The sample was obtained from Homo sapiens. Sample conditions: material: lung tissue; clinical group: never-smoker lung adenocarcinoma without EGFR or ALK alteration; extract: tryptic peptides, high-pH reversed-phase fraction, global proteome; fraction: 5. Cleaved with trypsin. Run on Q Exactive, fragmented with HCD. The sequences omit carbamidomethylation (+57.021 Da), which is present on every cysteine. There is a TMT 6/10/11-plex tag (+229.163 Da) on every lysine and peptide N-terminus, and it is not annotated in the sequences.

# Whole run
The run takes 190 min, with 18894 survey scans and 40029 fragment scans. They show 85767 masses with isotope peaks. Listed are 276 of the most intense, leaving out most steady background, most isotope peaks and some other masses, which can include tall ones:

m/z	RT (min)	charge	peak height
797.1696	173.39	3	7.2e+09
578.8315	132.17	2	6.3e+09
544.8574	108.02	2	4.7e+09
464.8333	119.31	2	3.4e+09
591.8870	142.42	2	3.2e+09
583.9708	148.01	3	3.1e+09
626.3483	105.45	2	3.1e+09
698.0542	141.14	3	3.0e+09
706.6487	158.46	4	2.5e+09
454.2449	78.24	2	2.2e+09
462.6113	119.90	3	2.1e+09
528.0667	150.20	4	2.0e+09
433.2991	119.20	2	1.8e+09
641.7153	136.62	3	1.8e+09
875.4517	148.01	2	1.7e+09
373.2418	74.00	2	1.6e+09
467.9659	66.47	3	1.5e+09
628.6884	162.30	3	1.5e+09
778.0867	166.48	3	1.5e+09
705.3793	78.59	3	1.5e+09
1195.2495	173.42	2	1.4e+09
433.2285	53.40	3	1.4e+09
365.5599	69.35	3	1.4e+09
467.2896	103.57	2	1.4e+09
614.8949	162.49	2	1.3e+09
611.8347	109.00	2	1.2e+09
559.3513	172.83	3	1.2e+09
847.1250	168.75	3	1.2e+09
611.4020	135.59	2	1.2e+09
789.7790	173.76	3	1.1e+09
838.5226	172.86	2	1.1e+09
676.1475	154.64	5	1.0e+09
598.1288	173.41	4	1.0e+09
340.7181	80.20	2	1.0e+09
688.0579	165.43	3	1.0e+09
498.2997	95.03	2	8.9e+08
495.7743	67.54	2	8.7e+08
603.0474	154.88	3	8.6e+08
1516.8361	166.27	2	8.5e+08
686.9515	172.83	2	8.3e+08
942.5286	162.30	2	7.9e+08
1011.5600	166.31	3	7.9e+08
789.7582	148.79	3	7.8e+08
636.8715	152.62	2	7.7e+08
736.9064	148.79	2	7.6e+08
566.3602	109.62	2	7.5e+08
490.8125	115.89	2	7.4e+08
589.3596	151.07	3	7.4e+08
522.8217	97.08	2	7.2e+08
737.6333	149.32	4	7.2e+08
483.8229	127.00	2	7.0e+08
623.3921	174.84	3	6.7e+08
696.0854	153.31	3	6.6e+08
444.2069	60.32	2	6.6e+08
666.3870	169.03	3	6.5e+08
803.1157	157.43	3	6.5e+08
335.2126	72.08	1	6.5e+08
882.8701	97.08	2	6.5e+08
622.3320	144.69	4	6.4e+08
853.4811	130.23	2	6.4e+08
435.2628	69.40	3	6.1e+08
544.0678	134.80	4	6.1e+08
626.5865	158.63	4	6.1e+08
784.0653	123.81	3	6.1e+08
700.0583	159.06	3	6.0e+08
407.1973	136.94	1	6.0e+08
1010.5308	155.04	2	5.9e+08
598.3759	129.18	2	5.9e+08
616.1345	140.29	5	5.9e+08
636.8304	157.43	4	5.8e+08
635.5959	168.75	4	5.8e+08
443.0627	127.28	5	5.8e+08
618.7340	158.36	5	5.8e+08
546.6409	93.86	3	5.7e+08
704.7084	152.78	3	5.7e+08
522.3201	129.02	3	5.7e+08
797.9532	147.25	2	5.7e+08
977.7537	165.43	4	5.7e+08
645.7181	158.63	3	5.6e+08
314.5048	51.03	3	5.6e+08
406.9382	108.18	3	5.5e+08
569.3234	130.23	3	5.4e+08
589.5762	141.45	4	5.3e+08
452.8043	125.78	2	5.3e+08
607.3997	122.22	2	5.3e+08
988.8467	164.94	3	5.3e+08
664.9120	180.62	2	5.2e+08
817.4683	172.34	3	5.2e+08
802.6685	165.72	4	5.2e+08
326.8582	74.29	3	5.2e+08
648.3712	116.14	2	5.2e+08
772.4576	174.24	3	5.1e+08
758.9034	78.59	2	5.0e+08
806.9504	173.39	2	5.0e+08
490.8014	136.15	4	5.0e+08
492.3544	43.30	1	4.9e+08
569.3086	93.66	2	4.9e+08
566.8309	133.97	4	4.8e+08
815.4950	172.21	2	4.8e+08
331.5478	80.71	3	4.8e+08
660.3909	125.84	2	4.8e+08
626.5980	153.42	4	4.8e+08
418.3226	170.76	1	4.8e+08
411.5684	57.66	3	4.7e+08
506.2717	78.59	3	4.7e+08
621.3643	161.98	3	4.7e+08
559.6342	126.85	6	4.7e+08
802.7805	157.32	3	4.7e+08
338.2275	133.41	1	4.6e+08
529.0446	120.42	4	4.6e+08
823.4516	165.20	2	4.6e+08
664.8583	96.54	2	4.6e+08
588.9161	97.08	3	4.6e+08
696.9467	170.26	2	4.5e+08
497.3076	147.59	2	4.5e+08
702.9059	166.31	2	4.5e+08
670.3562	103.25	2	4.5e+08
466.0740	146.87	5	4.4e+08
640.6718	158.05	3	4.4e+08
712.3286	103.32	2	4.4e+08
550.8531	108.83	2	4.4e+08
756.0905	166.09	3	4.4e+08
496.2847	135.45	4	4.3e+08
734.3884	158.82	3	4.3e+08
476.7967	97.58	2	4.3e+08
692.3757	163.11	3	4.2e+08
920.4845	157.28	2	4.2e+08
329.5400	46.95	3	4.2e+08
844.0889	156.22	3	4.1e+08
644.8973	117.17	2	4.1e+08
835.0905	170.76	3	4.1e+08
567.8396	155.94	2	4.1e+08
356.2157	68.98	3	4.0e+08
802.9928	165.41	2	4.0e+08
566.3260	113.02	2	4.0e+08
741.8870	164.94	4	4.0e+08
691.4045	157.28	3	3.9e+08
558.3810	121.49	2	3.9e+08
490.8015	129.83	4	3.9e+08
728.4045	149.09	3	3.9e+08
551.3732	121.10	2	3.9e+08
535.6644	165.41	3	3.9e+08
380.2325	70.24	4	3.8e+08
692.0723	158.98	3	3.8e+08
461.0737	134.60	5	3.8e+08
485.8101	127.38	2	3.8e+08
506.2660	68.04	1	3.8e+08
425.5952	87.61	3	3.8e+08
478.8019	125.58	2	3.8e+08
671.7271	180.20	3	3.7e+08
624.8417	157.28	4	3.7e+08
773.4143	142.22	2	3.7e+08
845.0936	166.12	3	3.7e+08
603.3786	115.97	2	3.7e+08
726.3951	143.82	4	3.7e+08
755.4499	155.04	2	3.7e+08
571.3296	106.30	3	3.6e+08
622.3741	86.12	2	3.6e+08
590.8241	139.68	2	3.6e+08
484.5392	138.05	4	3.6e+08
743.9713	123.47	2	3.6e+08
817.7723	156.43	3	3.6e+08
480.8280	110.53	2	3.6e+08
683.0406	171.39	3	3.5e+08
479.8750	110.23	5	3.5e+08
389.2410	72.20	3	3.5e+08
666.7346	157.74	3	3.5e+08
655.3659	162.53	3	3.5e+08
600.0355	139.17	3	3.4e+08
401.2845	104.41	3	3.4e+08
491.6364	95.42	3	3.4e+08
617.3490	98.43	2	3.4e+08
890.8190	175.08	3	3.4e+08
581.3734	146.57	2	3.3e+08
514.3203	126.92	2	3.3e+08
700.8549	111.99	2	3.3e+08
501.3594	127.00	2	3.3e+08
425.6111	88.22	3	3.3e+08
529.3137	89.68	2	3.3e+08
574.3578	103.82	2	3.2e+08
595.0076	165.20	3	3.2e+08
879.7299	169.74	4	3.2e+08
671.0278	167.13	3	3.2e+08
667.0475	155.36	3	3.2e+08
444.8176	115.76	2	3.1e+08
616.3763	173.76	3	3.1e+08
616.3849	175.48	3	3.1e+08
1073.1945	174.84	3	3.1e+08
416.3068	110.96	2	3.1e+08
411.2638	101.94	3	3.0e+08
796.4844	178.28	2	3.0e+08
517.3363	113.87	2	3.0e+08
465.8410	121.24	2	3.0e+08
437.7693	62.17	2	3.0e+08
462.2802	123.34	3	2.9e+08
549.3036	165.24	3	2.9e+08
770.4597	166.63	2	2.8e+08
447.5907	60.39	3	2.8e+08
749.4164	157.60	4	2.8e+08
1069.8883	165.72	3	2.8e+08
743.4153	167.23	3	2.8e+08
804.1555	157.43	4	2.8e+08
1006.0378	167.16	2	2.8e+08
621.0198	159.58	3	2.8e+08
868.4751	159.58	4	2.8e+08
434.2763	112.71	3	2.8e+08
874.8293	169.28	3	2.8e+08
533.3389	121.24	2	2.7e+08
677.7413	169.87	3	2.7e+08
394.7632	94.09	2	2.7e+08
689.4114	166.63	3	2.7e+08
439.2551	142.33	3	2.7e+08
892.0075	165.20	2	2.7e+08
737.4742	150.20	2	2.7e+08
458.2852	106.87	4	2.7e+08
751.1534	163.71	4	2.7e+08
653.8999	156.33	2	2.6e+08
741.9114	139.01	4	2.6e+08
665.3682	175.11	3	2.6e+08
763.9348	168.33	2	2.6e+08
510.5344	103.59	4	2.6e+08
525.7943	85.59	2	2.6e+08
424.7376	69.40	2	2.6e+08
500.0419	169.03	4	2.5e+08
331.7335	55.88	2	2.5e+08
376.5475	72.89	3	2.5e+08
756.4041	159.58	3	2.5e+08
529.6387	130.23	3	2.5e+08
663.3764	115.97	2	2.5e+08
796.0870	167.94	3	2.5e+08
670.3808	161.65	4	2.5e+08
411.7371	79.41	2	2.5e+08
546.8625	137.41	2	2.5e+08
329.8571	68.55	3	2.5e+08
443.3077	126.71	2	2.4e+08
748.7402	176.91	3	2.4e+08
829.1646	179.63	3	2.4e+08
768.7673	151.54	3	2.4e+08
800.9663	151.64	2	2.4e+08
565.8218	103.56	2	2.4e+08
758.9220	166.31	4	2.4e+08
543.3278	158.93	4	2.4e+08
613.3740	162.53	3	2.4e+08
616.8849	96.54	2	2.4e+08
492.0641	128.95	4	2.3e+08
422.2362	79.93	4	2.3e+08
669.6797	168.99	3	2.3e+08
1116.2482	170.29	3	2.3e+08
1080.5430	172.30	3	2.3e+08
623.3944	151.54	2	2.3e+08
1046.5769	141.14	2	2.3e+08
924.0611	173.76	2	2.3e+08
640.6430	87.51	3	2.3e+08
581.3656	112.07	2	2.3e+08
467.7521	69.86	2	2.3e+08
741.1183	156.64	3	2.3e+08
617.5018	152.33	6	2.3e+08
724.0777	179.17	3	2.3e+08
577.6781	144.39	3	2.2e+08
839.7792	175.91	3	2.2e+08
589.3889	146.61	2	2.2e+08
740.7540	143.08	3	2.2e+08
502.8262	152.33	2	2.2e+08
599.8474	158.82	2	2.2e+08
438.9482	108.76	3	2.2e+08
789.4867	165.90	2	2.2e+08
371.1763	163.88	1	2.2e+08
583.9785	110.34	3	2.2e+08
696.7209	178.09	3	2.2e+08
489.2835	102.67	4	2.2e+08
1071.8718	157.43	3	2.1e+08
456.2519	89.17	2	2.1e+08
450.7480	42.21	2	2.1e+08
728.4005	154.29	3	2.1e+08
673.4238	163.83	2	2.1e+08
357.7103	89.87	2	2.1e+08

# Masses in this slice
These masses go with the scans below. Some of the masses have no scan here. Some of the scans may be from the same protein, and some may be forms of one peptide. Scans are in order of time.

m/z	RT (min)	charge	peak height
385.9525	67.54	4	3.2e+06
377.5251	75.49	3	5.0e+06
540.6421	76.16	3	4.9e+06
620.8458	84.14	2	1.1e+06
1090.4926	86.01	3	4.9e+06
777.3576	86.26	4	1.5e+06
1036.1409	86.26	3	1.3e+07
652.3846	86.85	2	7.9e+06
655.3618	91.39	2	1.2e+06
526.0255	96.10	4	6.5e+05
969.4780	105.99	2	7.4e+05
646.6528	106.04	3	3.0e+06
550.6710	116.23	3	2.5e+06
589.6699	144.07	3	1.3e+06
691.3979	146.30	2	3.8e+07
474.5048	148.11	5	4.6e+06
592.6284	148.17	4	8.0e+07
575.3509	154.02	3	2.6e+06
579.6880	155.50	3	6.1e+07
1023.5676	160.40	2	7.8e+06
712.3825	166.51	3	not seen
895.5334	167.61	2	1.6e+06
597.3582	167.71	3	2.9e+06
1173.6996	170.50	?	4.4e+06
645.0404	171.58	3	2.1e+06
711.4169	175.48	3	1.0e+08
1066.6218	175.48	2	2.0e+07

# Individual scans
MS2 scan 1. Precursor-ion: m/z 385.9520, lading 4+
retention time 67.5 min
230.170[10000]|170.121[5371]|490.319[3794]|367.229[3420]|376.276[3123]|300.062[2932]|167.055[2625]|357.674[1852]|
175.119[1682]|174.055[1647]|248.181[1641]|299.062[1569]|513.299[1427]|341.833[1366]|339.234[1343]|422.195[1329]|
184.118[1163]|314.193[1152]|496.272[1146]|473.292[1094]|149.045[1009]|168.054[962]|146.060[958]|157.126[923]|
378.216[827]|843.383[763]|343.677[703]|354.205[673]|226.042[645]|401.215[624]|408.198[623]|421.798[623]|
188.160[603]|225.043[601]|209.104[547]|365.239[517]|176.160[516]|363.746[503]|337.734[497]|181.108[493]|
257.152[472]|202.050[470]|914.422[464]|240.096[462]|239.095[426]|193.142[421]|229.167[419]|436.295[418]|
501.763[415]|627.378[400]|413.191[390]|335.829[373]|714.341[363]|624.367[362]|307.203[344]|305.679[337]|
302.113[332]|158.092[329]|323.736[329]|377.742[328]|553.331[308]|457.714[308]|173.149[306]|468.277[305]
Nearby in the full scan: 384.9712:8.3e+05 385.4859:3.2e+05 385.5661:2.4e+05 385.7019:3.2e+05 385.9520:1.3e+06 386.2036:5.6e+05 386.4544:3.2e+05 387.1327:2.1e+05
Potential peptides: {"HEW[Dioxidation]EAHNK": "highly likely, 90%"}
Peak labels: 376.28 [y1], 490.32 [y2], 627.38 [y3], 314.19 [y3++], 367.23 [b1], 184.12 [b1++], 496.27 [b2], 714.34 [b3], 357.67 [b3++], 843.38 [b4], 422.20 [b4++], 914.42 [b5], 457.71 [b5++], 473.29 [y2-NH3], 305.68 [y3-NH3++], 413.19 [b4-H2O++], 339.23 [a1], 468.28 [a2], 230.17 [tag ion]

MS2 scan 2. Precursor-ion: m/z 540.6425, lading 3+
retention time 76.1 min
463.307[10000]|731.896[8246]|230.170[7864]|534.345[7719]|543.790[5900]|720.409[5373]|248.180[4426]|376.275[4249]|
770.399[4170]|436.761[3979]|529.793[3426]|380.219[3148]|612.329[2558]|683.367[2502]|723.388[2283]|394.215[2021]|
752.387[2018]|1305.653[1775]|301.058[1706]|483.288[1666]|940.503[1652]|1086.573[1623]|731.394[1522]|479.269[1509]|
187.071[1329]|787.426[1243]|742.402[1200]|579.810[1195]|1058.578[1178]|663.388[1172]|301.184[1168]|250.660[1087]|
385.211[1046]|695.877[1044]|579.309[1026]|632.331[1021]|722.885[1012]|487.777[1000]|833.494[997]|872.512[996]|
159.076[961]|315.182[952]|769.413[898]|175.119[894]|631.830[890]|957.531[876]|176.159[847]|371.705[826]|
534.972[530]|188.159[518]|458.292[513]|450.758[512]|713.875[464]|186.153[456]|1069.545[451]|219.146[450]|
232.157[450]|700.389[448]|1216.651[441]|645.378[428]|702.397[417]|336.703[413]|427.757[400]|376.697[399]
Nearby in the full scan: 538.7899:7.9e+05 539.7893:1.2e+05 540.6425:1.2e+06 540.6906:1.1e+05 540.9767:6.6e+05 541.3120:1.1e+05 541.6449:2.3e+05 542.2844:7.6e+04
Potential peptides: {"NREASLGEASK": "almost certain, 99%"}
Peak labels: 376.28 [y1], 463.31 [y2], 232.16 [y2++], 534.35 [y3], 663.39 [y4], 720.41 [y5], 833.49 [y6], 250.66 [b2++], 315.18 [b3++], 700.39 [b4], 787.43 [b5], 394.22 [b5++], 450.76 [b6++], 957.53 [b7], 479.27 [b7++], 1086.57 [b8], 543.79 [b8++], 579.31 [b9++], 645.38 [y4-H2O], 702.40 [y5-H2O], 483.29 [b2-NH3], 612.33 [b3-NH3], 683.37 [b4-NH3], 769.41 [b5-H2O], 770.40 [b5-NH3], 385.21 [b5-H2O++], 940.50 [b7-NH3], 1069.55 [b8-NH3], 1058.58 [a8], 159.08 [internal AS], 187.07 [internal GE], 230.17 [tag ion], 579.81 [b9++ iso1]

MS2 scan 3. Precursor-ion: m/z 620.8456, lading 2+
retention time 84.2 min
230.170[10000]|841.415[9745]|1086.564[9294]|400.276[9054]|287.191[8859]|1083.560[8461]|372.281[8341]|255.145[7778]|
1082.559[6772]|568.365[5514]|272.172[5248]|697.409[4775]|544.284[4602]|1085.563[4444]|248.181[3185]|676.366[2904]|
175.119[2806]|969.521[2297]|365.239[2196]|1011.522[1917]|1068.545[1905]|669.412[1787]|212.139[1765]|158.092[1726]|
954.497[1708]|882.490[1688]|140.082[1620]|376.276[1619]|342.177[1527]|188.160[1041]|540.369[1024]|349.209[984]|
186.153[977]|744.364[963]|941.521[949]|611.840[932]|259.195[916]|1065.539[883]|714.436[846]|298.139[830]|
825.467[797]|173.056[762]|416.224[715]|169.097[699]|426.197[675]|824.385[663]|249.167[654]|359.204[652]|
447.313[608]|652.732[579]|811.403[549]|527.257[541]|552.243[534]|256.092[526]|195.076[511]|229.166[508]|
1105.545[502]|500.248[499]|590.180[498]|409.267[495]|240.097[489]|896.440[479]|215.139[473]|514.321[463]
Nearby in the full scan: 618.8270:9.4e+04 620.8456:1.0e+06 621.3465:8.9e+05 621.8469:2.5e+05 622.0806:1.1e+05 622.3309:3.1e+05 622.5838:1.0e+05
Potential peptides: {"GLPAEQGSPR": "almost certain, 99%"}
Peak labels: 175.12 [y1], 272.17 [y2], 359.20 [y3], 416.22 [y4], 544.28 [y5], 744.36 [y7], 841.42 [y8], 954.50 [y9], 287.19 [b1], 400.28 [b2], 568.37 [b4], 697.41 [b5], 825.47 [b6], 882.49 [b7], 969.52 [b8], 158.09 [y1-NH3], 255.15 [y2-NH3], 342.18 [y3-NH3], 527.26 [y5-NH3], 824.39 [y8-NH3], 259.20 [a1], 372.28 [a2], 540.37 [a4], 669.41 [a5], 941.52 [a8], 611.84 [p-H2O++], 169.10 [internal PA], 298.14 [internal PAE], 426.20 [internal PAEQ], 230.17 [tag ion]

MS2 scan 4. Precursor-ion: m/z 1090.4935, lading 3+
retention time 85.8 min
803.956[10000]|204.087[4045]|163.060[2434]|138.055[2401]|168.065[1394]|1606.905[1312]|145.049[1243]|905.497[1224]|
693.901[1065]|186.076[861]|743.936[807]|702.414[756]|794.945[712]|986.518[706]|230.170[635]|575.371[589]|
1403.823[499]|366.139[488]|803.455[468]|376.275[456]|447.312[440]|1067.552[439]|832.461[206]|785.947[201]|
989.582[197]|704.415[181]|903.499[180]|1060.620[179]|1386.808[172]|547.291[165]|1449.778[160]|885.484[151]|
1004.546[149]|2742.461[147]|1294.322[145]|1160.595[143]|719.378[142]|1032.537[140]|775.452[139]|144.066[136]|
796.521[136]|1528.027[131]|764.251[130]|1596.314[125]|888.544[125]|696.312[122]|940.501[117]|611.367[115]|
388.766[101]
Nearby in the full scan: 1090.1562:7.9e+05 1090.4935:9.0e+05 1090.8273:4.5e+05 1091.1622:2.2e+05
Potential peptides: {"N[Glycan:HexNAc2Hex9]ATLAEQAK picked at isotope +1": "highly likely, 90%"}
Peak labels: 376.28 [y1], 447.31 [y2], 575.37 [y3], 704.42 [y4], 775.45 [y5], 989.58 [y7], 1060.62 [y8], 611.37 [b4-H2O], 940.50 [b7-NH3], 138.06 [HexNAc fragment oxonium], 144.07 [HexNAc fragment oxonium], 168.07 [HexNAc-2H2O oxonium], 186.08 [HexNAc-H2O oxonium], 204.09 [HexNAc oxonium], 366.14 [HexHexNAc oxonium], 702.41 [Y0++], 803.96 [Y1++], 905.50 [Y2++], 986.52 [Y3++], 1067.55 [Y4++], 1403.82 [Y0], 1606.91 [Y1], 230.17 [tag ion]

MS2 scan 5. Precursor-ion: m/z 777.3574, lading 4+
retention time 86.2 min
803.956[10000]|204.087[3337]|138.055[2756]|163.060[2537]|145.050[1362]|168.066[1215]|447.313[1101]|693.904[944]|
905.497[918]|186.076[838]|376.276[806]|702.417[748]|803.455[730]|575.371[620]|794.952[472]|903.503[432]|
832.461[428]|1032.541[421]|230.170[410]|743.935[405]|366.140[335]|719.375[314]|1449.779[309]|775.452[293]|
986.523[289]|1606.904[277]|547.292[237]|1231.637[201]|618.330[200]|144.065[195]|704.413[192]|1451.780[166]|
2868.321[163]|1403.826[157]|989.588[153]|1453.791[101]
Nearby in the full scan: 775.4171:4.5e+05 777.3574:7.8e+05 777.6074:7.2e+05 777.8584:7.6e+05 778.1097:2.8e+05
Potential peptides: {"N[Glycan:HexNAc2Hex8]ATLAEQAK": "highly likely, 90%"}
Peak labels: 376.28 [y1], 447.31 [y2], 575.37 [y3], 704.41 [y4], 775.45 [y5], 989.59 [y7], 138.06 [HexNAc fragment oxonium], 144.07 [HexNAc fragment oxonium], 168.07 [HexNAc-2H2O oxonium], 186.08 [HexNAc-H2O oxonium], 204.09 [HexNAc oxonium], 366.14 [HexHexNAc oxonium], 702.42 [Y0++], 803.96 [Y1++], 905.50 [Y2++], 986.52 [Y3++], 1403.83 [Y0], 1606.90 [Y1], 230.17 [tag ion]

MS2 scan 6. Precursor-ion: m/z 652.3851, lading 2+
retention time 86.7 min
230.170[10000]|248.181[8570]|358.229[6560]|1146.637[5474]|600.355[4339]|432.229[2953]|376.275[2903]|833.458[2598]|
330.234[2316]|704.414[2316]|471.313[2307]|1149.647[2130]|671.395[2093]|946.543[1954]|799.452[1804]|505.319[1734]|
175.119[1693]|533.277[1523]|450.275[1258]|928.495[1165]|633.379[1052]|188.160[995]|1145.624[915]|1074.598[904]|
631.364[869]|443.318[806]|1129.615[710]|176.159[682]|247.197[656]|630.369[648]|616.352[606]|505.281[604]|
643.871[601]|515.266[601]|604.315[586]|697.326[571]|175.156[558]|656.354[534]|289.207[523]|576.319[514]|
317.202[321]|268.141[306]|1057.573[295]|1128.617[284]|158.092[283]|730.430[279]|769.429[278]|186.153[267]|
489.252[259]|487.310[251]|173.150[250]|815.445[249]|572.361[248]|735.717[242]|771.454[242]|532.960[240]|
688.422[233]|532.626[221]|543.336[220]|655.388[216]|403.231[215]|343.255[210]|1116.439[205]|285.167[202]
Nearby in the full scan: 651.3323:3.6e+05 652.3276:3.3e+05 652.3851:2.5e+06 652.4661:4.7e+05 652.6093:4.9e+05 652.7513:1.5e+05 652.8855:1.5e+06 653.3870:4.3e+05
Potential peptides: {"QIEAQEK": "almost certain, 99%"}
Peak labels: 376.28 [y1], 505.32 [y2], 633.38 [y3], 704.41 [y4], 833.46 [y5], 946.54 [y6], 358.23 [b1], 471.31 [b2], 600.36 [b3], 671.40 [b4], 799.45 [b5], 928.50 [b6], 487.31 [y2-H2O], 616.35 [y3-NH3], 815.45 [y5-H2O], 330.23 [a1], 443.32 [a2], 572.36 [a3], 771.45 [a5], 643.87 [p-NH3++], 230.17 [tag ion]

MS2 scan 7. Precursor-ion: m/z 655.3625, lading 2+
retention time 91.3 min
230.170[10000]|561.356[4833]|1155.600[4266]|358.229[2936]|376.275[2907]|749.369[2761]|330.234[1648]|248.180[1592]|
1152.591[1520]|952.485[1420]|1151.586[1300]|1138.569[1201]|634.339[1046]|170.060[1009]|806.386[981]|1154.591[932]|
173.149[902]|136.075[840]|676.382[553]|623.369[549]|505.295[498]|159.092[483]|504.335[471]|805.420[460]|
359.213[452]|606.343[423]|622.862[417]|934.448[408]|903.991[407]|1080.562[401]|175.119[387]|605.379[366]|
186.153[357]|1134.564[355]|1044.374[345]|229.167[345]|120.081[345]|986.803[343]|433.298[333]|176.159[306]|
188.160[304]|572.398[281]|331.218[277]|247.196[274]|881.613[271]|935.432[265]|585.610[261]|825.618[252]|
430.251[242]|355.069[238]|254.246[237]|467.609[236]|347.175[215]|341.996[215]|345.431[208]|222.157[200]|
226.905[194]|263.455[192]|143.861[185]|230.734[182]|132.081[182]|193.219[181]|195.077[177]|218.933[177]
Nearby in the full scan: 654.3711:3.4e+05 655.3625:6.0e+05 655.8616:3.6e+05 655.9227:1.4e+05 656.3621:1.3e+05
Potential peptides: {"QFEDGQK": "almost certain, 99%"}
Peak labels: 376.28 [y1], 504.34 [y2], 561.36 [y3], 676.38 [y4], 805.42 [y5], 952.49 [y6], 358.23 [b1], 505.30 [b2], 634.34 [b3], 749.37 [b4], 806.39 [b5], 934.45 [b6], 330.23 [a1], 606.34 [a3], 120.08 [imm F], 230.17 [tag ion]

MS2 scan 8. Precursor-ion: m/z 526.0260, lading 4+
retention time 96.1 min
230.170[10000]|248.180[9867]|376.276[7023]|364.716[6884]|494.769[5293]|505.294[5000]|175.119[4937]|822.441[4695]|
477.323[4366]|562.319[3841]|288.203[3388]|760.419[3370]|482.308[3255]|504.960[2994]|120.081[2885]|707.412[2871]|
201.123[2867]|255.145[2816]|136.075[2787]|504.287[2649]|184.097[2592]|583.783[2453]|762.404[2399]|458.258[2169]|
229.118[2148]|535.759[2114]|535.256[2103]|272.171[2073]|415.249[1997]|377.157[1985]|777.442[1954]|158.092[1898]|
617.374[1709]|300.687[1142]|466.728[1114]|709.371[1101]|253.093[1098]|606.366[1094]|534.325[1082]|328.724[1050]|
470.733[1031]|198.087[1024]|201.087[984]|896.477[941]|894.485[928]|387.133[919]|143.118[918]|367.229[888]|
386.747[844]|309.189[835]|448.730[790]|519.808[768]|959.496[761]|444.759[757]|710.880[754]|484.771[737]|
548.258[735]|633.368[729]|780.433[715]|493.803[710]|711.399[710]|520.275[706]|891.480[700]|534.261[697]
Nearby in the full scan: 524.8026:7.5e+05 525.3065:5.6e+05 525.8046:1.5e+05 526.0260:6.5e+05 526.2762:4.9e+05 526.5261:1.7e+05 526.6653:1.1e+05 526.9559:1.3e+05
Potential peptides: {"HHLYCEPPVEQPLPR": "almost certain, 99%"}
Peak labels: 175.12 [y1], 272.17 [y2], 482.31 [y4], 367.23 [b1], 504.29 [b2], 617.37 [b3], 309.19 [b3++], 780.43 [b4], 470.73 [b5++], 535.26 [b6++], 583.78 [b7++], 158.09 [y1-NH3], 255.15 [y2-NH3], 387.13 [internal CEP], 136.08 [imm Y], 230.17 [tag ion], 535.76 [b6++ iso1]

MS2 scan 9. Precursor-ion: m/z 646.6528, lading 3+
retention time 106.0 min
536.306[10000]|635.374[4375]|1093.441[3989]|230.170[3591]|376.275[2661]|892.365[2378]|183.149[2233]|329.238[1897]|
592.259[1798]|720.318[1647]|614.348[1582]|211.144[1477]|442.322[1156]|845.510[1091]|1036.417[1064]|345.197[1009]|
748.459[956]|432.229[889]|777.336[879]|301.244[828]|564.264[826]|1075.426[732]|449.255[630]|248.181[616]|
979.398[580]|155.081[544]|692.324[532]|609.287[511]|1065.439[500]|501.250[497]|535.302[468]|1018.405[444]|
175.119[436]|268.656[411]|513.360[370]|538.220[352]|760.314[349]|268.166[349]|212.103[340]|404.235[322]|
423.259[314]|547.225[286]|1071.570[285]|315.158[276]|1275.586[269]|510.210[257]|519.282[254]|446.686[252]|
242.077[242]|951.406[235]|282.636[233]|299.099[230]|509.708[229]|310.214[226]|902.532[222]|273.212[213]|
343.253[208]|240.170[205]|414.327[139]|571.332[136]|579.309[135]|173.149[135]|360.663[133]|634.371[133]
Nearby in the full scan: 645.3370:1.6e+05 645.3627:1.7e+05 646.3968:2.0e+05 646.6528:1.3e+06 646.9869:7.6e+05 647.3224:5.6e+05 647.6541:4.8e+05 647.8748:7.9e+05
Potential peptides: {"DSCQGDSGGPLVCK": "almost certain, 99%"}
Peak labels: 376.28 [y1], 536.31 [y2], 268.66 [y2++], 635.37 [y3], 748.46 [y4], 845.51 [y5], 423.26 [y5++], 902.53 [y6], 345.20 [b1], 432.23 [b2], 592.26 [b3], 720.32 [b4], 777.34 [b5], 892.37 [b6], 979.40 [b7], 1036.42 [b8], 1093.44 [b9], 519.28 [y2-NH3], 760.31 [b5-NH3], 1018.41 [b8-H2O], 1075.43 [b9-H2O], 404.24 [a2], 564.26 [a3], 692.32 [a4], 951.41 [a7], 1065.44 [a9], 155.08 [internal GP], 183.15 [internal PL-CO], 211.14 [internal PL], 212.10 [internal GGP], 268.17 [internal GPL], 310.21 [internal PLV], 230.17 [tag ion]

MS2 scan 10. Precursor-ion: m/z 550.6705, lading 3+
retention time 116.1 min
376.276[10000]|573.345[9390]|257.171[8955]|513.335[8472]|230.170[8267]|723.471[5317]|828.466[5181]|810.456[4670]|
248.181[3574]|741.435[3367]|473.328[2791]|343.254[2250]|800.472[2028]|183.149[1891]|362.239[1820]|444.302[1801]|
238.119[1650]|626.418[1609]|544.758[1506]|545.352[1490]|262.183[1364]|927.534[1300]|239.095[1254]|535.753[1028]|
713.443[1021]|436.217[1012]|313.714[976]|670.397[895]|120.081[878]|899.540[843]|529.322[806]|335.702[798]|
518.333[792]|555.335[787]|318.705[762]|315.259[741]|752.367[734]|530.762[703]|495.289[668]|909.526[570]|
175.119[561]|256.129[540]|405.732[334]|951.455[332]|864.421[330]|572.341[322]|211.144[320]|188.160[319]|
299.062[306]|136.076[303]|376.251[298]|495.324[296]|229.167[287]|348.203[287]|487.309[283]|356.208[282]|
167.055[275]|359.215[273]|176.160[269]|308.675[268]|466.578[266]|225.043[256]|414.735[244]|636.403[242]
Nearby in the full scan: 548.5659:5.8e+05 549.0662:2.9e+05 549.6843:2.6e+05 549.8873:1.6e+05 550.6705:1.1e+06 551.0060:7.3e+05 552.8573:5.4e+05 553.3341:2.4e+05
Potential peptides: {"LTEPASVPIHK": "almost certain, 99%"}
Peak labels: 376.28 [y1], 513.34 [y2], 257.17 [y2++], 626.42 [y3], 313.71 [y3++], 723.47 [y4], 362.24 [y4++], 343.25 [b1], 444.30 [b2], 573.35 [b3], 670.40 [b4], 741.44 [b5], 828.47 [b6], 927.53 [b7], 495.32 [y2-H2O], 555.34 [b3-H2O], 810.46 [b6-H2O], 909.53 [b7-H2O], 315.26 [a1], 545.35 [a3], 713.44 [a5], 800.47 [a6], 899.54 [a7], 183.15 [internal PI-CO], 211.14 [internal PI], 238.12 [internal PAS-H2O], 256.13 [internal PAS], 348.20 [internal PIH], 230.17 [tag ion]

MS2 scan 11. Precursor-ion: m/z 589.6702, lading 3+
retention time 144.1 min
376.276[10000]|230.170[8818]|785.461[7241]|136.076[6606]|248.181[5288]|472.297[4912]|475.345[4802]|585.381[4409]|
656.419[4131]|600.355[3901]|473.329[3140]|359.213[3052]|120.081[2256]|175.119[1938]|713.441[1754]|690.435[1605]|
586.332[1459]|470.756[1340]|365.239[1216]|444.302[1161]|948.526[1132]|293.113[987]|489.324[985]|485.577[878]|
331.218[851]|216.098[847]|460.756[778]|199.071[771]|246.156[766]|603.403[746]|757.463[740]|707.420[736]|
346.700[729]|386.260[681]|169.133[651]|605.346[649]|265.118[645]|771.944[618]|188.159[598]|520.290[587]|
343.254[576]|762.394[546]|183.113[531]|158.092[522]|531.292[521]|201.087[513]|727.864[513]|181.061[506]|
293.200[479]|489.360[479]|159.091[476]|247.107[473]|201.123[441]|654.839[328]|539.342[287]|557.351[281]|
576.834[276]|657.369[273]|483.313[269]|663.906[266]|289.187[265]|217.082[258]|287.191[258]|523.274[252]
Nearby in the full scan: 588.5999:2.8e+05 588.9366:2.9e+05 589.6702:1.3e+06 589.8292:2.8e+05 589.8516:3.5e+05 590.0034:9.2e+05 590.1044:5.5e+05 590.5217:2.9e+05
Potential peptides: {"EIIAEYESQVK": "highly likely, 85%", "EIIAEYDTQVK": "less likely, 15%"}
Different peptides fit this precursor.
Peak labels under the best match: 376.28 [y1], 475.35 [y2], 603.40 [y3], 690.44 [y4], 359.21 [b1], 472.30 [b2], 585.38 [b3], 656.42 [b4], 785.46 [b5], 948.53 [b6], 331.22 [a1], 444.30 [a2], 757.46 [a5], 199.07 [internal ES-H2O], 201.09 [internal AE], 216.10 [internal SQ], 217.08 [internal ES], 265.12 [internal EY-CO], 293.11 [internal EY], 136.08 [imm Y], 230.17 [tag ion]

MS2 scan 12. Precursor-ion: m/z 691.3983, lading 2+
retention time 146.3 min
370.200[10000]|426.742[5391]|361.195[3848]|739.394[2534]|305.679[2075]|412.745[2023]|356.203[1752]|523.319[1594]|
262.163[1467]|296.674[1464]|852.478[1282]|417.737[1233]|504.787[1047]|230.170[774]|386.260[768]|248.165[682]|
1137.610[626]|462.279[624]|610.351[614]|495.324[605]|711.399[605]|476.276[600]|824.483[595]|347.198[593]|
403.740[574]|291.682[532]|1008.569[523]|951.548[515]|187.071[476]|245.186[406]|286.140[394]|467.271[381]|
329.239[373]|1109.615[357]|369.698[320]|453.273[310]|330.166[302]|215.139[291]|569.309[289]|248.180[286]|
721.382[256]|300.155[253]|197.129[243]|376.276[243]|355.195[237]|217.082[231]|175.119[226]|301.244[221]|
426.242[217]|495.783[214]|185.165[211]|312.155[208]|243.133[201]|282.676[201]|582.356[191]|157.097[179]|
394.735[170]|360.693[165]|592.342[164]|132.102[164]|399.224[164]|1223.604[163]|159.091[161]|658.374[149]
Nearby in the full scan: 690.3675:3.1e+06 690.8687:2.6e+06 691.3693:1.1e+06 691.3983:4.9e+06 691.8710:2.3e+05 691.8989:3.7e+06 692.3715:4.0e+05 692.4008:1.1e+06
Potential peptides: {"VGHSELVGEII": "almost certain, 99%"}
Peak labels: 132.10 [y1], 245.19 [y2], 329.24 [b1], 386.26 [b2], 523.32 [b3], 610.35 [b4], 739.39 [b5], 370.20 [b5++], 852.48 [b6], 426.74 [b6++], 951.55 [b7], 476.28 [b7++], 1008.57 [b8], 504.79 [b8++], 1137.61 [b9], 569.31 [b9++], 592.34 [b4-H2O], 721.38 [b5-H2O], 361.20 [b5-H2O++], 417.74 [b6-H2O++], 467.27 [b7-H2O++], 495.78 [b8-H2O++], 301.24 [a1], 495.32 [a3], 582.36 [a4], 711.40 [a5], 824.48 [a6], 1109.62 [a9], 157.10 [internal VG], 187.07 [internal GE], 215.14 [internal EL-CO], 217.08 [internal SE], 243.13 [internal EL], 286.14 [internal VGE], 300.16 [internal GEI], 312.16 [internal SEL-H2O], 330.17 [internal SEL], 399.22 [internal ELVG], 230.17 [tag ion]

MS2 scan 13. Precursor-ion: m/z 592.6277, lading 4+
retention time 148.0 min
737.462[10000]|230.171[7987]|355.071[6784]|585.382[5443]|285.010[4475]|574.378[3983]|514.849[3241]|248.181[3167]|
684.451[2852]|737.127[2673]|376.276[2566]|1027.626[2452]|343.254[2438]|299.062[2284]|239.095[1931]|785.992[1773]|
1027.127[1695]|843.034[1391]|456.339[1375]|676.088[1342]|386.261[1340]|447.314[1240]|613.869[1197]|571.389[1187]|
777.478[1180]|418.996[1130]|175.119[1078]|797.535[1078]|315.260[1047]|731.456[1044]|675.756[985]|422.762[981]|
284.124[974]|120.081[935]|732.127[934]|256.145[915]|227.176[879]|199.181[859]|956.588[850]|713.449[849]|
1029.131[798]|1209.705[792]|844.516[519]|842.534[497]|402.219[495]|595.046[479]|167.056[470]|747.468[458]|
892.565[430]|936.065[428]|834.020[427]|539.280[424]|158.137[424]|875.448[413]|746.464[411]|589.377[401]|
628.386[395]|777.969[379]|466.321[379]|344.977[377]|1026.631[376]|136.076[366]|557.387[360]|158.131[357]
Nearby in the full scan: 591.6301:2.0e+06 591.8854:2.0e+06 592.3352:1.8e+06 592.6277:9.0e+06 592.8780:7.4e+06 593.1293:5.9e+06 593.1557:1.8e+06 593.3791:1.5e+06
Potential peptides: {"LLEVLSGERLPKPTK": "almost certain, 99%"}
Peak labels: 376.28 [y1], 574.38 [y3], 466.32 [y4++], 514.85 [y5++], 571.39 [y6++], 785.99 [y10++], 842.53 [y11++], 595.05 [y12+++], 956.59 [y13++], 675.76 [y14+++], 343.25 [b1], 456.34 [b2], 585.38 [b3], 684.45 [b4], 797.54 [b5], 613.87 [b9++], 777.48 [y10-NH3++], 834.02 [y11-NH3++], 1209.71 [b9-NH3], 315.26 [a1], 557.39 [a3], 230.17 [tag ion], 676.09 [y14+++ iso1]

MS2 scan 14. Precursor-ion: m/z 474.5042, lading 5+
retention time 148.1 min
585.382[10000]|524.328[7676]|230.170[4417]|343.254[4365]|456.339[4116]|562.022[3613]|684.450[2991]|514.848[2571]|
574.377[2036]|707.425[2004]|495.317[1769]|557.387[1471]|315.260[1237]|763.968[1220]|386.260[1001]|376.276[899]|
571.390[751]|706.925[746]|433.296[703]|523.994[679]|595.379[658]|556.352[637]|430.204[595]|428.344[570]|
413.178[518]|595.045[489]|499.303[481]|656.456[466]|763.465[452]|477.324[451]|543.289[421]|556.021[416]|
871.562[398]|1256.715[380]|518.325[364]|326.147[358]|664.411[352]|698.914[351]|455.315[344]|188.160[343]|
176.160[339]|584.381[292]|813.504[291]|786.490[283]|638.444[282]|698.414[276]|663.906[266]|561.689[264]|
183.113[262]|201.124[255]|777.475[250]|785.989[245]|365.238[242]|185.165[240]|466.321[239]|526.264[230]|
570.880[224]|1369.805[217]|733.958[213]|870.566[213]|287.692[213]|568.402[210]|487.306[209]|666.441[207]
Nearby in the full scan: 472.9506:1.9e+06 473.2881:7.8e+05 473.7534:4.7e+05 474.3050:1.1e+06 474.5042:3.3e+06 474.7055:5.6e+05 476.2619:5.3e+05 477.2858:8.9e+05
Potential peptides: {"LLEVLSGERLPKPTK picked at isotope +1": "almost certain, 99%"}
Peak labels: 376.28 [y1], 477.32 [y2], 574.38 [y3], 287.69 [y3++], 466.32 [y4++], 514.85 [y5++], 571.39 [y6++], 433.30 [y7+++], 495.32 [y9+++], 785.99 [y10++], 524.33 [y10+++], 562.02 [y11+++], 595.05 [y12+++], 343.25 [b1], 456.34 [b2], 585.38 [b3], 684.45 [b4], 733.96 [y9-NH3++], 777.48 [y10-NH3++], 666.44 [b4-H2O], 315.26 [a1], 428.34 [a2], 557.39 [a3], 656.46 [a4], 183.11 [internal LS-H2O], 201.12 [internal LS], 430.20 [internal SGER], 455.32 [internal PK], 568.40 [internal LPK], 230.17 [tag ion], 595.38 [y12+++ iso1], 786.49 [y10++ iso1]

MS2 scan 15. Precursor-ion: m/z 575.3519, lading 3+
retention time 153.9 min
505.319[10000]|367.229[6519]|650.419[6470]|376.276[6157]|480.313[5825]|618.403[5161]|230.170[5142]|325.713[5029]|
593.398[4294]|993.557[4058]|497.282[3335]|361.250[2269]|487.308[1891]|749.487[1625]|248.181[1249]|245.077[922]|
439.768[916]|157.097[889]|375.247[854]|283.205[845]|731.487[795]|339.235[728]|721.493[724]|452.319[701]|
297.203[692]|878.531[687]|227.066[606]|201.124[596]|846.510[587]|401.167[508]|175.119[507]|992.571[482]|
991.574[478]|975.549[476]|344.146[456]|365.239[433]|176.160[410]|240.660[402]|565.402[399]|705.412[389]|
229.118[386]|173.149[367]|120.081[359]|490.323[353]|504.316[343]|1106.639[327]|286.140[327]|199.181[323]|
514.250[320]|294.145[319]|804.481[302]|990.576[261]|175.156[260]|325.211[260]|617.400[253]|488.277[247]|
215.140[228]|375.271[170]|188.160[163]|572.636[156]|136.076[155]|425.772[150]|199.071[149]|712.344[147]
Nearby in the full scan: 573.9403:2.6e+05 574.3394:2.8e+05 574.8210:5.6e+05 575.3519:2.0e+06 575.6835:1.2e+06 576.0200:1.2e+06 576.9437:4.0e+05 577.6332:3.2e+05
Potential peptides: {"HLLGVEDLLQ[Deamidated]K": "almost certain, 99%"}
Peak labels: 376.28 [y1], 505.32 [y2], 618.40 [y3], 731.49 [y4], 846.51 [y5], 975.55 [y6], 488.28 [y6++], 367.23 [b1], 480.31 [b2], 240.66 [b2++], 593.40 [b3], 297.20 [b3++], 650.42 [b4], 325.71 [b4++], 749.49 [b5], 375.25 [b5++], 878.53 [b6], 439.77 [b6++], 993.56 [b7], 497.28 [b7++], 1106.64 [b8], 487.31 [y2-H2O], 339.24 [a1], 452.32 [a2], 565.40 [a3], 721.49 [a5], 157.10 [internal GV], 201.12 [internal VE-CO], 227.07 [internal ED-H2O], 229.12 [internal VE], 245.08 [internal ED], 286.14 [internal GVE], 344.15 [internal VED], 401.17 [internal GVED], 230.17 [tag ion]

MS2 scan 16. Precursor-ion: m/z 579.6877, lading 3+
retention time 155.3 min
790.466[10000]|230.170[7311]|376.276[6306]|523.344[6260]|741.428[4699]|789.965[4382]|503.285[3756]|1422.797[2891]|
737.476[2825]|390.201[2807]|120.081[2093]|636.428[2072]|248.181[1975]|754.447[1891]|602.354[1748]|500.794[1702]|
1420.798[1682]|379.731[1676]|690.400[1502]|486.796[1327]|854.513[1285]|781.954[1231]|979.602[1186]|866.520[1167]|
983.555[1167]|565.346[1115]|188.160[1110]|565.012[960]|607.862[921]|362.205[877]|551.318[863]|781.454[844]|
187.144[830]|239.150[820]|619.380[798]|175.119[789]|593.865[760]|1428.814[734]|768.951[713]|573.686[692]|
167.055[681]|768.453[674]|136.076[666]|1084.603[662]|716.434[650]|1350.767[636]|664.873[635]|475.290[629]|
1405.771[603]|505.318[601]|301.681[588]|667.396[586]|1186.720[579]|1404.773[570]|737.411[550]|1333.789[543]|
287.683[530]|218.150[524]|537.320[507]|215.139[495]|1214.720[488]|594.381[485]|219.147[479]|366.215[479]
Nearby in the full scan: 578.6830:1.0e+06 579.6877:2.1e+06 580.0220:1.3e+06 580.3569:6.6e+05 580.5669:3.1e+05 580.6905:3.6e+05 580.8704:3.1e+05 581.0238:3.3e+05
Potential peptides: {"CLVRLETLFK": "almost certain, 99%"}
Peak labels: 376.28 [y1], 523.34 [y2], 636.43 [y3], 737.48 [y4], 866.52 [y5], 979.60 [y6], 390.20 [b1], 503.29 [b2], 602.35 [b3], 379.73 [b4++], 500.79 [b6++], 551.32 [b7++], 1214.72 [b8], 607.86 [b8++], 741.43 [b4-NH3], 854.51 [b5-NH3], 983.56 [b6-NH3], 1084.60 [b7-NH3], 362.21 [a1], 475.29 [a2], 1186.72 [a8], 573.69 [p-H2O+++], 187.14 [internal TL-CO], 215.14 [internal TL], 120.08 [imm F], 230.17 [tag ion]

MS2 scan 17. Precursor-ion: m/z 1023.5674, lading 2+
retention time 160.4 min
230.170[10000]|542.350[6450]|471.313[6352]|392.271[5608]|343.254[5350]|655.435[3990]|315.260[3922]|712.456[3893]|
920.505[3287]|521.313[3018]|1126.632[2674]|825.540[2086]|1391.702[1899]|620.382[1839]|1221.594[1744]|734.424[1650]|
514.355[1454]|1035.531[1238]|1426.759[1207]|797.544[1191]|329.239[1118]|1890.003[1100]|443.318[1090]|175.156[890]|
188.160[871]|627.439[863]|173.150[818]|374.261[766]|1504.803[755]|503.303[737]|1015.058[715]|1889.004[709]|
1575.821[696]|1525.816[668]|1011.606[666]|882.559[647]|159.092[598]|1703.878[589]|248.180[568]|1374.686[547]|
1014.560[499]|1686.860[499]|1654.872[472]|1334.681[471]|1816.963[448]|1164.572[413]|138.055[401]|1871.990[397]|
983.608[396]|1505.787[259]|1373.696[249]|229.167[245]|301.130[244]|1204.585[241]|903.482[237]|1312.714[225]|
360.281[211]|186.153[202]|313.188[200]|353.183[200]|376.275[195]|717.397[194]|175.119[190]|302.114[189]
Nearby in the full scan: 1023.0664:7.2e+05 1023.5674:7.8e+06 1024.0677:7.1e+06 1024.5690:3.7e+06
Potential peptides: no confident match

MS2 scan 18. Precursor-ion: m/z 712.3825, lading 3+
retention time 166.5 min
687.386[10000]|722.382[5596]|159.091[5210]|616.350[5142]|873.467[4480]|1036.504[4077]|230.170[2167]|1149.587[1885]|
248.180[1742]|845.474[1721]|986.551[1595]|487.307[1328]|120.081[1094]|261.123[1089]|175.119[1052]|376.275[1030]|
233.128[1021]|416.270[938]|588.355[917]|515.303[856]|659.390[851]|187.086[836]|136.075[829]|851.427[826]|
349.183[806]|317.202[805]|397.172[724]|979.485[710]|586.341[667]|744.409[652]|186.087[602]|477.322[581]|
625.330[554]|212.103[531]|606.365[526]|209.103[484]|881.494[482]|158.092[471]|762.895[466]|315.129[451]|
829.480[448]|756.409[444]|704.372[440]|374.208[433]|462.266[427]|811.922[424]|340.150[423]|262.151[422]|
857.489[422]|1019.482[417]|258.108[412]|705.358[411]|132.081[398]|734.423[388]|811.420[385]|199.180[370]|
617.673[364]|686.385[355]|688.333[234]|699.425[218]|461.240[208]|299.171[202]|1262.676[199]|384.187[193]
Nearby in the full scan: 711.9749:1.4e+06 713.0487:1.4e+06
Potential peptides: {"SVAEAWLLGQEPYLSSR": "almost certain, 99%"}
Peak labels: 175.12 [y1], 262.15 [y2], 349.18 [y3], 462.27 [y4], 625.33 [y5], 722.38 [y6], 851.43 [y7], 979.49 [y8], 1036.50 [y9], 1149.59 [y10], 1262.68 [y11], 317.20 [b1], 416.27 [b2], 487.31 [b3], 616.35 [b4], 687.39 [b5], 873.47 [b6], 986.55 [b7], 158.09 [y1-NH3], 704.37 [y6-H2O], 705.36 [y6-NH3], 1019.48 [y9-NH3], 588.36 [a4], 659.39 [a5], 845.47 [a6], 186.09 [internal GQ], 233.13 [internal PY-CO], 258.11 [internal QE], 261.12 [internal PY], 299.17 [internal LGQ], 315.13 [internal GQE], 374.21 [internal PYL], 461.24 [internal PYLS], 136.08 [imm Y], 159.09 [imm W], 230.17 [tag ion]

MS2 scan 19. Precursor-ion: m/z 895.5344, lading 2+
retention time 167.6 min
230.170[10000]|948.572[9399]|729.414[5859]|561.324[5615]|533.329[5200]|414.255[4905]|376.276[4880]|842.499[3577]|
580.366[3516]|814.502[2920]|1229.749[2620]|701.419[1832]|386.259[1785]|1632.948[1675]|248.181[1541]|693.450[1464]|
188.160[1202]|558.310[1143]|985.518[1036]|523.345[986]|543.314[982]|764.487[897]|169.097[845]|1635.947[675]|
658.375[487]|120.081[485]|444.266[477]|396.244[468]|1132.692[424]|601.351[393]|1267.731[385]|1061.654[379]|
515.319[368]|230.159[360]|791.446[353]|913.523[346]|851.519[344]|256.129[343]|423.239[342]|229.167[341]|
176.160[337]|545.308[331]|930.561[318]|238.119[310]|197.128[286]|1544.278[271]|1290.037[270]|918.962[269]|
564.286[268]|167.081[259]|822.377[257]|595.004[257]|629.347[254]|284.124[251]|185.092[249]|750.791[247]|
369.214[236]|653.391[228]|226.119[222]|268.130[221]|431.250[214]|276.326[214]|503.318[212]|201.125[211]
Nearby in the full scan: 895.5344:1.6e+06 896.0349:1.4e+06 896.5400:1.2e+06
Potential peptides: {"PSFPAIPSALGFK": "almost certain, 99%"}
Peak labels: 376.28 [y1], 523.35 [y2], 580.37 [y3], 693.45 [y4], 764.49 [y5], 851.52 [y6], 948.57 [y7], 1061.65 [y8], 1132.69 [y9], 1229.75 [y10], 414.26 [b2], 561.32 [b3], 658.38 [b4], 729.41 [b5], 842.50 [b6], 1267.73 [b11], 930.56 [y7-H2O], 396.24 [b2-H2O], 543.31 [b3-H2O], 386.26 [a2], 533.33 [a3], 701.42 [a5], 814.50 [a6], 167.08 [internal PS-H2O], 169.10 [internal PA], 185.09 [internal PS], 238.12 [internal PSA-H2O], 256.13 [internal PSA], 369.21 [internal AIPS], 120.08 [imm F], 230.17 [tag ion]

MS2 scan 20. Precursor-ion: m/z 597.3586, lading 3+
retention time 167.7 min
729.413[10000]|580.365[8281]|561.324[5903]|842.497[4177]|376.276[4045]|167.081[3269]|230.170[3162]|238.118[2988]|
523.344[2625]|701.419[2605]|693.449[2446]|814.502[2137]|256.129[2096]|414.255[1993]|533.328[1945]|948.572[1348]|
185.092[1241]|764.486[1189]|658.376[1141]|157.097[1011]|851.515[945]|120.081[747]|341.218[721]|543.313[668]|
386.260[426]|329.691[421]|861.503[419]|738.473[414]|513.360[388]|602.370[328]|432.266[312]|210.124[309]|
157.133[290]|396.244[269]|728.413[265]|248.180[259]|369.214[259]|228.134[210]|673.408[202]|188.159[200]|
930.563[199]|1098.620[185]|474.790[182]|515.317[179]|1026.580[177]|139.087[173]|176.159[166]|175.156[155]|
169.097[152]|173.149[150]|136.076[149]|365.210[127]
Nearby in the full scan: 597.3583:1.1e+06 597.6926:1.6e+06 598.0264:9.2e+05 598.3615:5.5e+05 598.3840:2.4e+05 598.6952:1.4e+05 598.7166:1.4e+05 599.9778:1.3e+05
Same neutral mass as scan 19, at another charge and at about the same time. Shared peaks include that scan's b6, y1, y2, y3, y4, y5, y6 and y7.
Potential peptides: {"PSFPAIPSALGFK": "almost certain, 99%"}
Peak labels: 376.28 [y1], 523.34 [y2], 580.37 [y3], 693.45 [y4], 764.49 [y5], 851.52 [y6], 948.57 [y7], 474.79 [y7++], 414.26 [b2], 561.32 [b3], 658.38 [b4], 729.41 [b5], 842.50 [b6], 1026.58 [b8], 930.56 [y7-H2O], 396.24 [b2-H2O], 543.31 [b3-H2O], 386.26 [a2], 533.33 [a3], 701.42 [a5], 814.50 [a6], 157.10 [internal PS-CO], 167.08 [internal PS-H2O], 169.10 [internal PA], 185.09 [internal PS], 238.12 [internal PSA-H2O], 256.13 [internal PSA], 369.21 [internal AIPS], 120.08 [imm F], 230.17 [tag ion]

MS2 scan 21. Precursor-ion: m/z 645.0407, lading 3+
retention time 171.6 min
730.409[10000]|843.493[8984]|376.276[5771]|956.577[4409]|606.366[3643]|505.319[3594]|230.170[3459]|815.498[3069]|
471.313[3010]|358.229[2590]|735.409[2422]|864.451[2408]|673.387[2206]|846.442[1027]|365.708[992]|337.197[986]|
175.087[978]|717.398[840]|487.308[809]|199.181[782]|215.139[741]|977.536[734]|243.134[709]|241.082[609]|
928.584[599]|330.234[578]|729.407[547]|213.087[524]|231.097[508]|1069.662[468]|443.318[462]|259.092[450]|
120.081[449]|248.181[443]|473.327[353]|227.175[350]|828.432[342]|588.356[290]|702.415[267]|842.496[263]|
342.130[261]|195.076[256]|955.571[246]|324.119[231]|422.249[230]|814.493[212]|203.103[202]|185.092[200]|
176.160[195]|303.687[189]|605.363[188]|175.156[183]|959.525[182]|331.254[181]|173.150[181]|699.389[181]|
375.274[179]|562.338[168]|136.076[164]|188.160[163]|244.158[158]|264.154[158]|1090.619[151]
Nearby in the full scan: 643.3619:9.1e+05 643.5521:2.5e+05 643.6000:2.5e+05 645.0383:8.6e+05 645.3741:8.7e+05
Potential peptides: {"QLW[Oxidation]GLLIEETEK": "highly likely, 90%"}
Peak labels: 376.28 [y1], 505.32 [y2], 606.37 [y3], 303.69 [y3++], 735.41 [y4], 864.45 [y5], 977.54 [y6], 1090.62 [y7], 358.23 [b1], 471.31 [b2], 673.39 [b3], 730.41 [b4], 843.49 [b5], 956.58 [b6], 1069.66 [b7], 487.31 [y2-H2O], 244.16 [y2-H2O++], 588.36 [y3-H2O], 717.40 [y4-H2O], 846.44 [y5-H2O], 959.53 [y6-H2O], 330.23 [a1], 443.32 [a2], 702.42 [a4], 815.50 [a5], 928.58 [a6], 199.18 [internal LL-CO], 203.10 [internal ET-CO], 213.09 [internal ET-H2O], 215.14 [internal IE-CO], 227.18 [internal LL], 231.10 [internal ET], 241.08 [internal EE-H2O], 243.13 [internal IE], 259.09 [internal EE], 230.17 [tag ion]

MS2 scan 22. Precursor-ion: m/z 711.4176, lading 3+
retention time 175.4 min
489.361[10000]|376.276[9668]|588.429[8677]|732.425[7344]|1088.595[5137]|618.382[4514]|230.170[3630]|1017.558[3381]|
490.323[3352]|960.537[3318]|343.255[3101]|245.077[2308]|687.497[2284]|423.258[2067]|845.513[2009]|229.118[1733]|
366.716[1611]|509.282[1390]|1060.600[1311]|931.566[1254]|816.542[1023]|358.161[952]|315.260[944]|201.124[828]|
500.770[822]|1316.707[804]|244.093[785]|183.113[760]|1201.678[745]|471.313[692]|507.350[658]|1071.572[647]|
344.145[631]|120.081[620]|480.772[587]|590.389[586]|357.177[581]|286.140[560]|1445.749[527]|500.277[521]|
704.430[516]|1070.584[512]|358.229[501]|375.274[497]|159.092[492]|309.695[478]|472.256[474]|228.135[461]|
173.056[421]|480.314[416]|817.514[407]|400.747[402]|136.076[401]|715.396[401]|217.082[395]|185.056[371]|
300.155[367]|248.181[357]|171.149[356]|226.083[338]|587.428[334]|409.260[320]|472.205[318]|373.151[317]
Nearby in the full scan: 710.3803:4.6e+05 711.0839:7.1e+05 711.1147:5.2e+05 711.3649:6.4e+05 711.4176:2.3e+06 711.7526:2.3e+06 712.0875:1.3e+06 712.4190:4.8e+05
Potential peptides: {"IFQNLDGALDEVVLK": "almost certain, 99%"}
Peak labels: 376.28 [y1], 489.36 [y2], 588.43 [y3], 687.50 [y4], 816.54 [y5], 931.57 [y6], 343.26 [b1], 490.32 [b2], 618.38 [b3], 732.43 [b4], 845.51 [b5], 960.54 [b6], 1017.56 [b7], 1088.60 [b8], 1201.68 [b9], 1316.71 [b10], 1445.75 [b11], 715.40 [b4-NH3], 1070.58 [b8-H2O], 1071.57 [b8-NH3], 315.26 [a1], 590.39 [a3], 704.43 [a4], 817.51 [a5], 1060.60 [a8], 173.06 [internal DG], 201.12 [internal LD-CO], 217.08 [internal DE-CO], 228.14 [internal NL], 229.12 [internal LD], 244.09 [internal DGA], 245.08 [internal DE], 286.14 [internal LDG], 300.16 [internal ALD], 344.15 [internal DEV], 357.18 [internal LDGA], 358.16 [internal LDE], 120.08 [imm F], 230.17 [tag ion]

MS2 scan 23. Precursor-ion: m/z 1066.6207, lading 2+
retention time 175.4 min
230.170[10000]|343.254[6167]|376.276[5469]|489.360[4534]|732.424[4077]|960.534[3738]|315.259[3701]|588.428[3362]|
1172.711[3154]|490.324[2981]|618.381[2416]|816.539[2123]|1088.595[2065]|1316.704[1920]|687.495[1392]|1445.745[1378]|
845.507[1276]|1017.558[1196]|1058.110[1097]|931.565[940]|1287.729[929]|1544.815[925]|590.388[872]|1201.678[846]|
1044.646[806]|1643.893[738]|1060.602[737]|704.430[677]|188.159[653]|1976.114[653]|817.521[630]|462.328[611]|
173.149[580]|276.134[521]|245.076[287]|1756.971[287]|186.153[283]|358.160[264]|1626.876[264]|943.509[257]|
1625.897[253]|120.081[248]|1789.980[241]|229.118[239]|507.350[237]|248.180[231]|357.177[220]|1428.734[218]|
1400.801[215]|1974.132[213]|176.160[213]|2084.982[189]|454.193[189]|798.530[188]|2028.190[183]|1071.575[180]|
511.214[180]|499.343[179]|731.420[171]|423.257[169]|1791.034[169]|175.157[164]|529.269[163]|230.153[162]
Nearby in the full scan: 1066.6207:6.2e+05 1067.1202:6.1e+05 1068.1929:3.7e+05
The same neutral mass as scan 22, at another charge and at about the same time. Recurring here: scan 22's b10, b11, y1, y2, y3, y4, y5 and y6.
Potential peptides: {"IFQNLDGALDEVVLK": "almost certain, 99%"}
Peak labels: 376.28 [y1], 489.36 [y2], 588.43 [y3], 687.50 [y4], 816.54 [y5], 931.57 [y6], 1044.65 [y7], 1172.71 [y9], 1287.73 [y10], 1789.98 [y14], 343.25 [b1], 490.32 [b2], 618.38 [b3], 732.42 [b4], 845.51 [b5], 960.53 [b6], 1017.56 [b7], 1088.60 [b8], 1201.68 [b9], 1316.70 [b10], 1445.75 [b11], 1544.82 [b12], 1643.89 [b13], 1756.97 [b14], 798.53 [y5-H2O], 943.51 [b6-NH3], 1071.58 [b8-NH3], 315.26 [a1], 462.33 [a2], 590.39 [a3], 704.43 [a4], 1060.60 [a8], 1058.11 [p-NH3++], 229.12 [internal LD], 245.08 [internal DE], 276.13 [internal FQ], 357.18 [internal LDGA], 358.16 [internal LDE], 120.08 [imm F], 230.17 [tag ion]

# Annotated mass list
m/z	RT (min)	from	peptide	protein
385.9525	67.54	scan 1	HEW[Dioxidation]EAHNK	SPTBN1
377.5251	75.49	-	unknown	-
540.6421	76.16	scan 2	NREASLGEASK	SPTBN1
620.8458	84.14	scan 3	GLPAEQGSPR	SPTBN1
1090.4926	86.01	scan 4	N[Glycan:HexNAc2Hex9]ATLAEQAK picked at isotope +1	HYOU1
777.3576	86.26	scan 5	N[Glycan:HexNAc2Hex8]ATLAEQAK	HYOU1
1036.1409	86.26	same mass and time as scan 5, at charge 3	N[Glycan:HexNAc2Hex8]ATLAEQAK	HYOU1
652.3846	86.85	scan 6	QIEAQEK	SPTBN1
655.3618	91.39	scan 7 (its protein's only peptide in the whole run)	QFEDGQK	PRKAR1A (rests on one peptide)
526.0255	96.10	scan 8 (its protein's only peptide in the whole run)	HHLYCEPPVEQPLPR	PLXNB1 (rests on one peptide)
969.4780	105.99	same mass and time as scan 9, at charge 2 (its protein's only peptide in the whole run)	DSCQGDSGGPLVCK	TPSB2 (or a close relative) (rests on one peptide)
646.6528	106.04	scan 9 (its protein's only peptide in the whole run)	DSCQGDSGGPLVCK	TPSB2 (or a close relative) (rests on one peptide)
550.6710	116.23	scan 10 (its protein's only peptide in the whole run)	LTEPASVPIHK	RAB3GAP1 (rests on one peptide)
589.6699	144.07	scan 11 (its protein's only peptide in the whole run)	EIIAEYESQVK	SRGAP1 (rests on one peptide)
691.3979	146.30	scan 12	VGHSELVGEII	ATP6V1A
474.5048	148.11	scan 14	LLEVLSGERLPKPTK picked at isotope +1	SPTBN1
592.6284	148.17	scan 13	LLEVLSGERLPKPTK	SPTBN1
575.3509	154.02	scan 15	HLLGVEDLLQ[Deamidated]K	SPTBN1
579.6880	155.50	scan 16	CLVRLETLFK	CAPN2
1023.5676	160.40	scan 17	unknown	-
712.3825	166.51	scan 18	SVAEAWLLGQEPYLSSR	SPTBN1
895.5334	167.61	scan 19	PSFPAIPSALGFK	CAPN2
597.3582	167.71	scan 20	PSFPAIPSALGFK	CAPN2
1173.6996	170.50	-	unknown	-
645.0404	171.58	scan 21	QLW[Oxidation]GLLIEETEK	SPTBN1
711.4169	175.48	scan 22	IFQNLDGALDEVVLK	PLOD1
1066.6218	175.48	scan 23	IFQNLDGALDEVVLK	PLOD1

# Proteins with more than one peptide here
- Scans 1, 2, 3, 6, 13, 14, 15, 18 and 21: 8 peptides of Spectrin beta chain, non-erythrocytic 1 (SPTBN1, Q01082). These scans cover residues 91-105, 559-569, 1053-1063, 1572-1583, 1933-1939, 2027-2043, 2131-2140 and 2208-2215 of its 2364 residues.
- Scans 16, 19 and 20: 2 peptides of Calpain-2 catalytic subunit (CAPN2, P17655). These scans cover residues 49-61 and 665-674 of its 700 residues.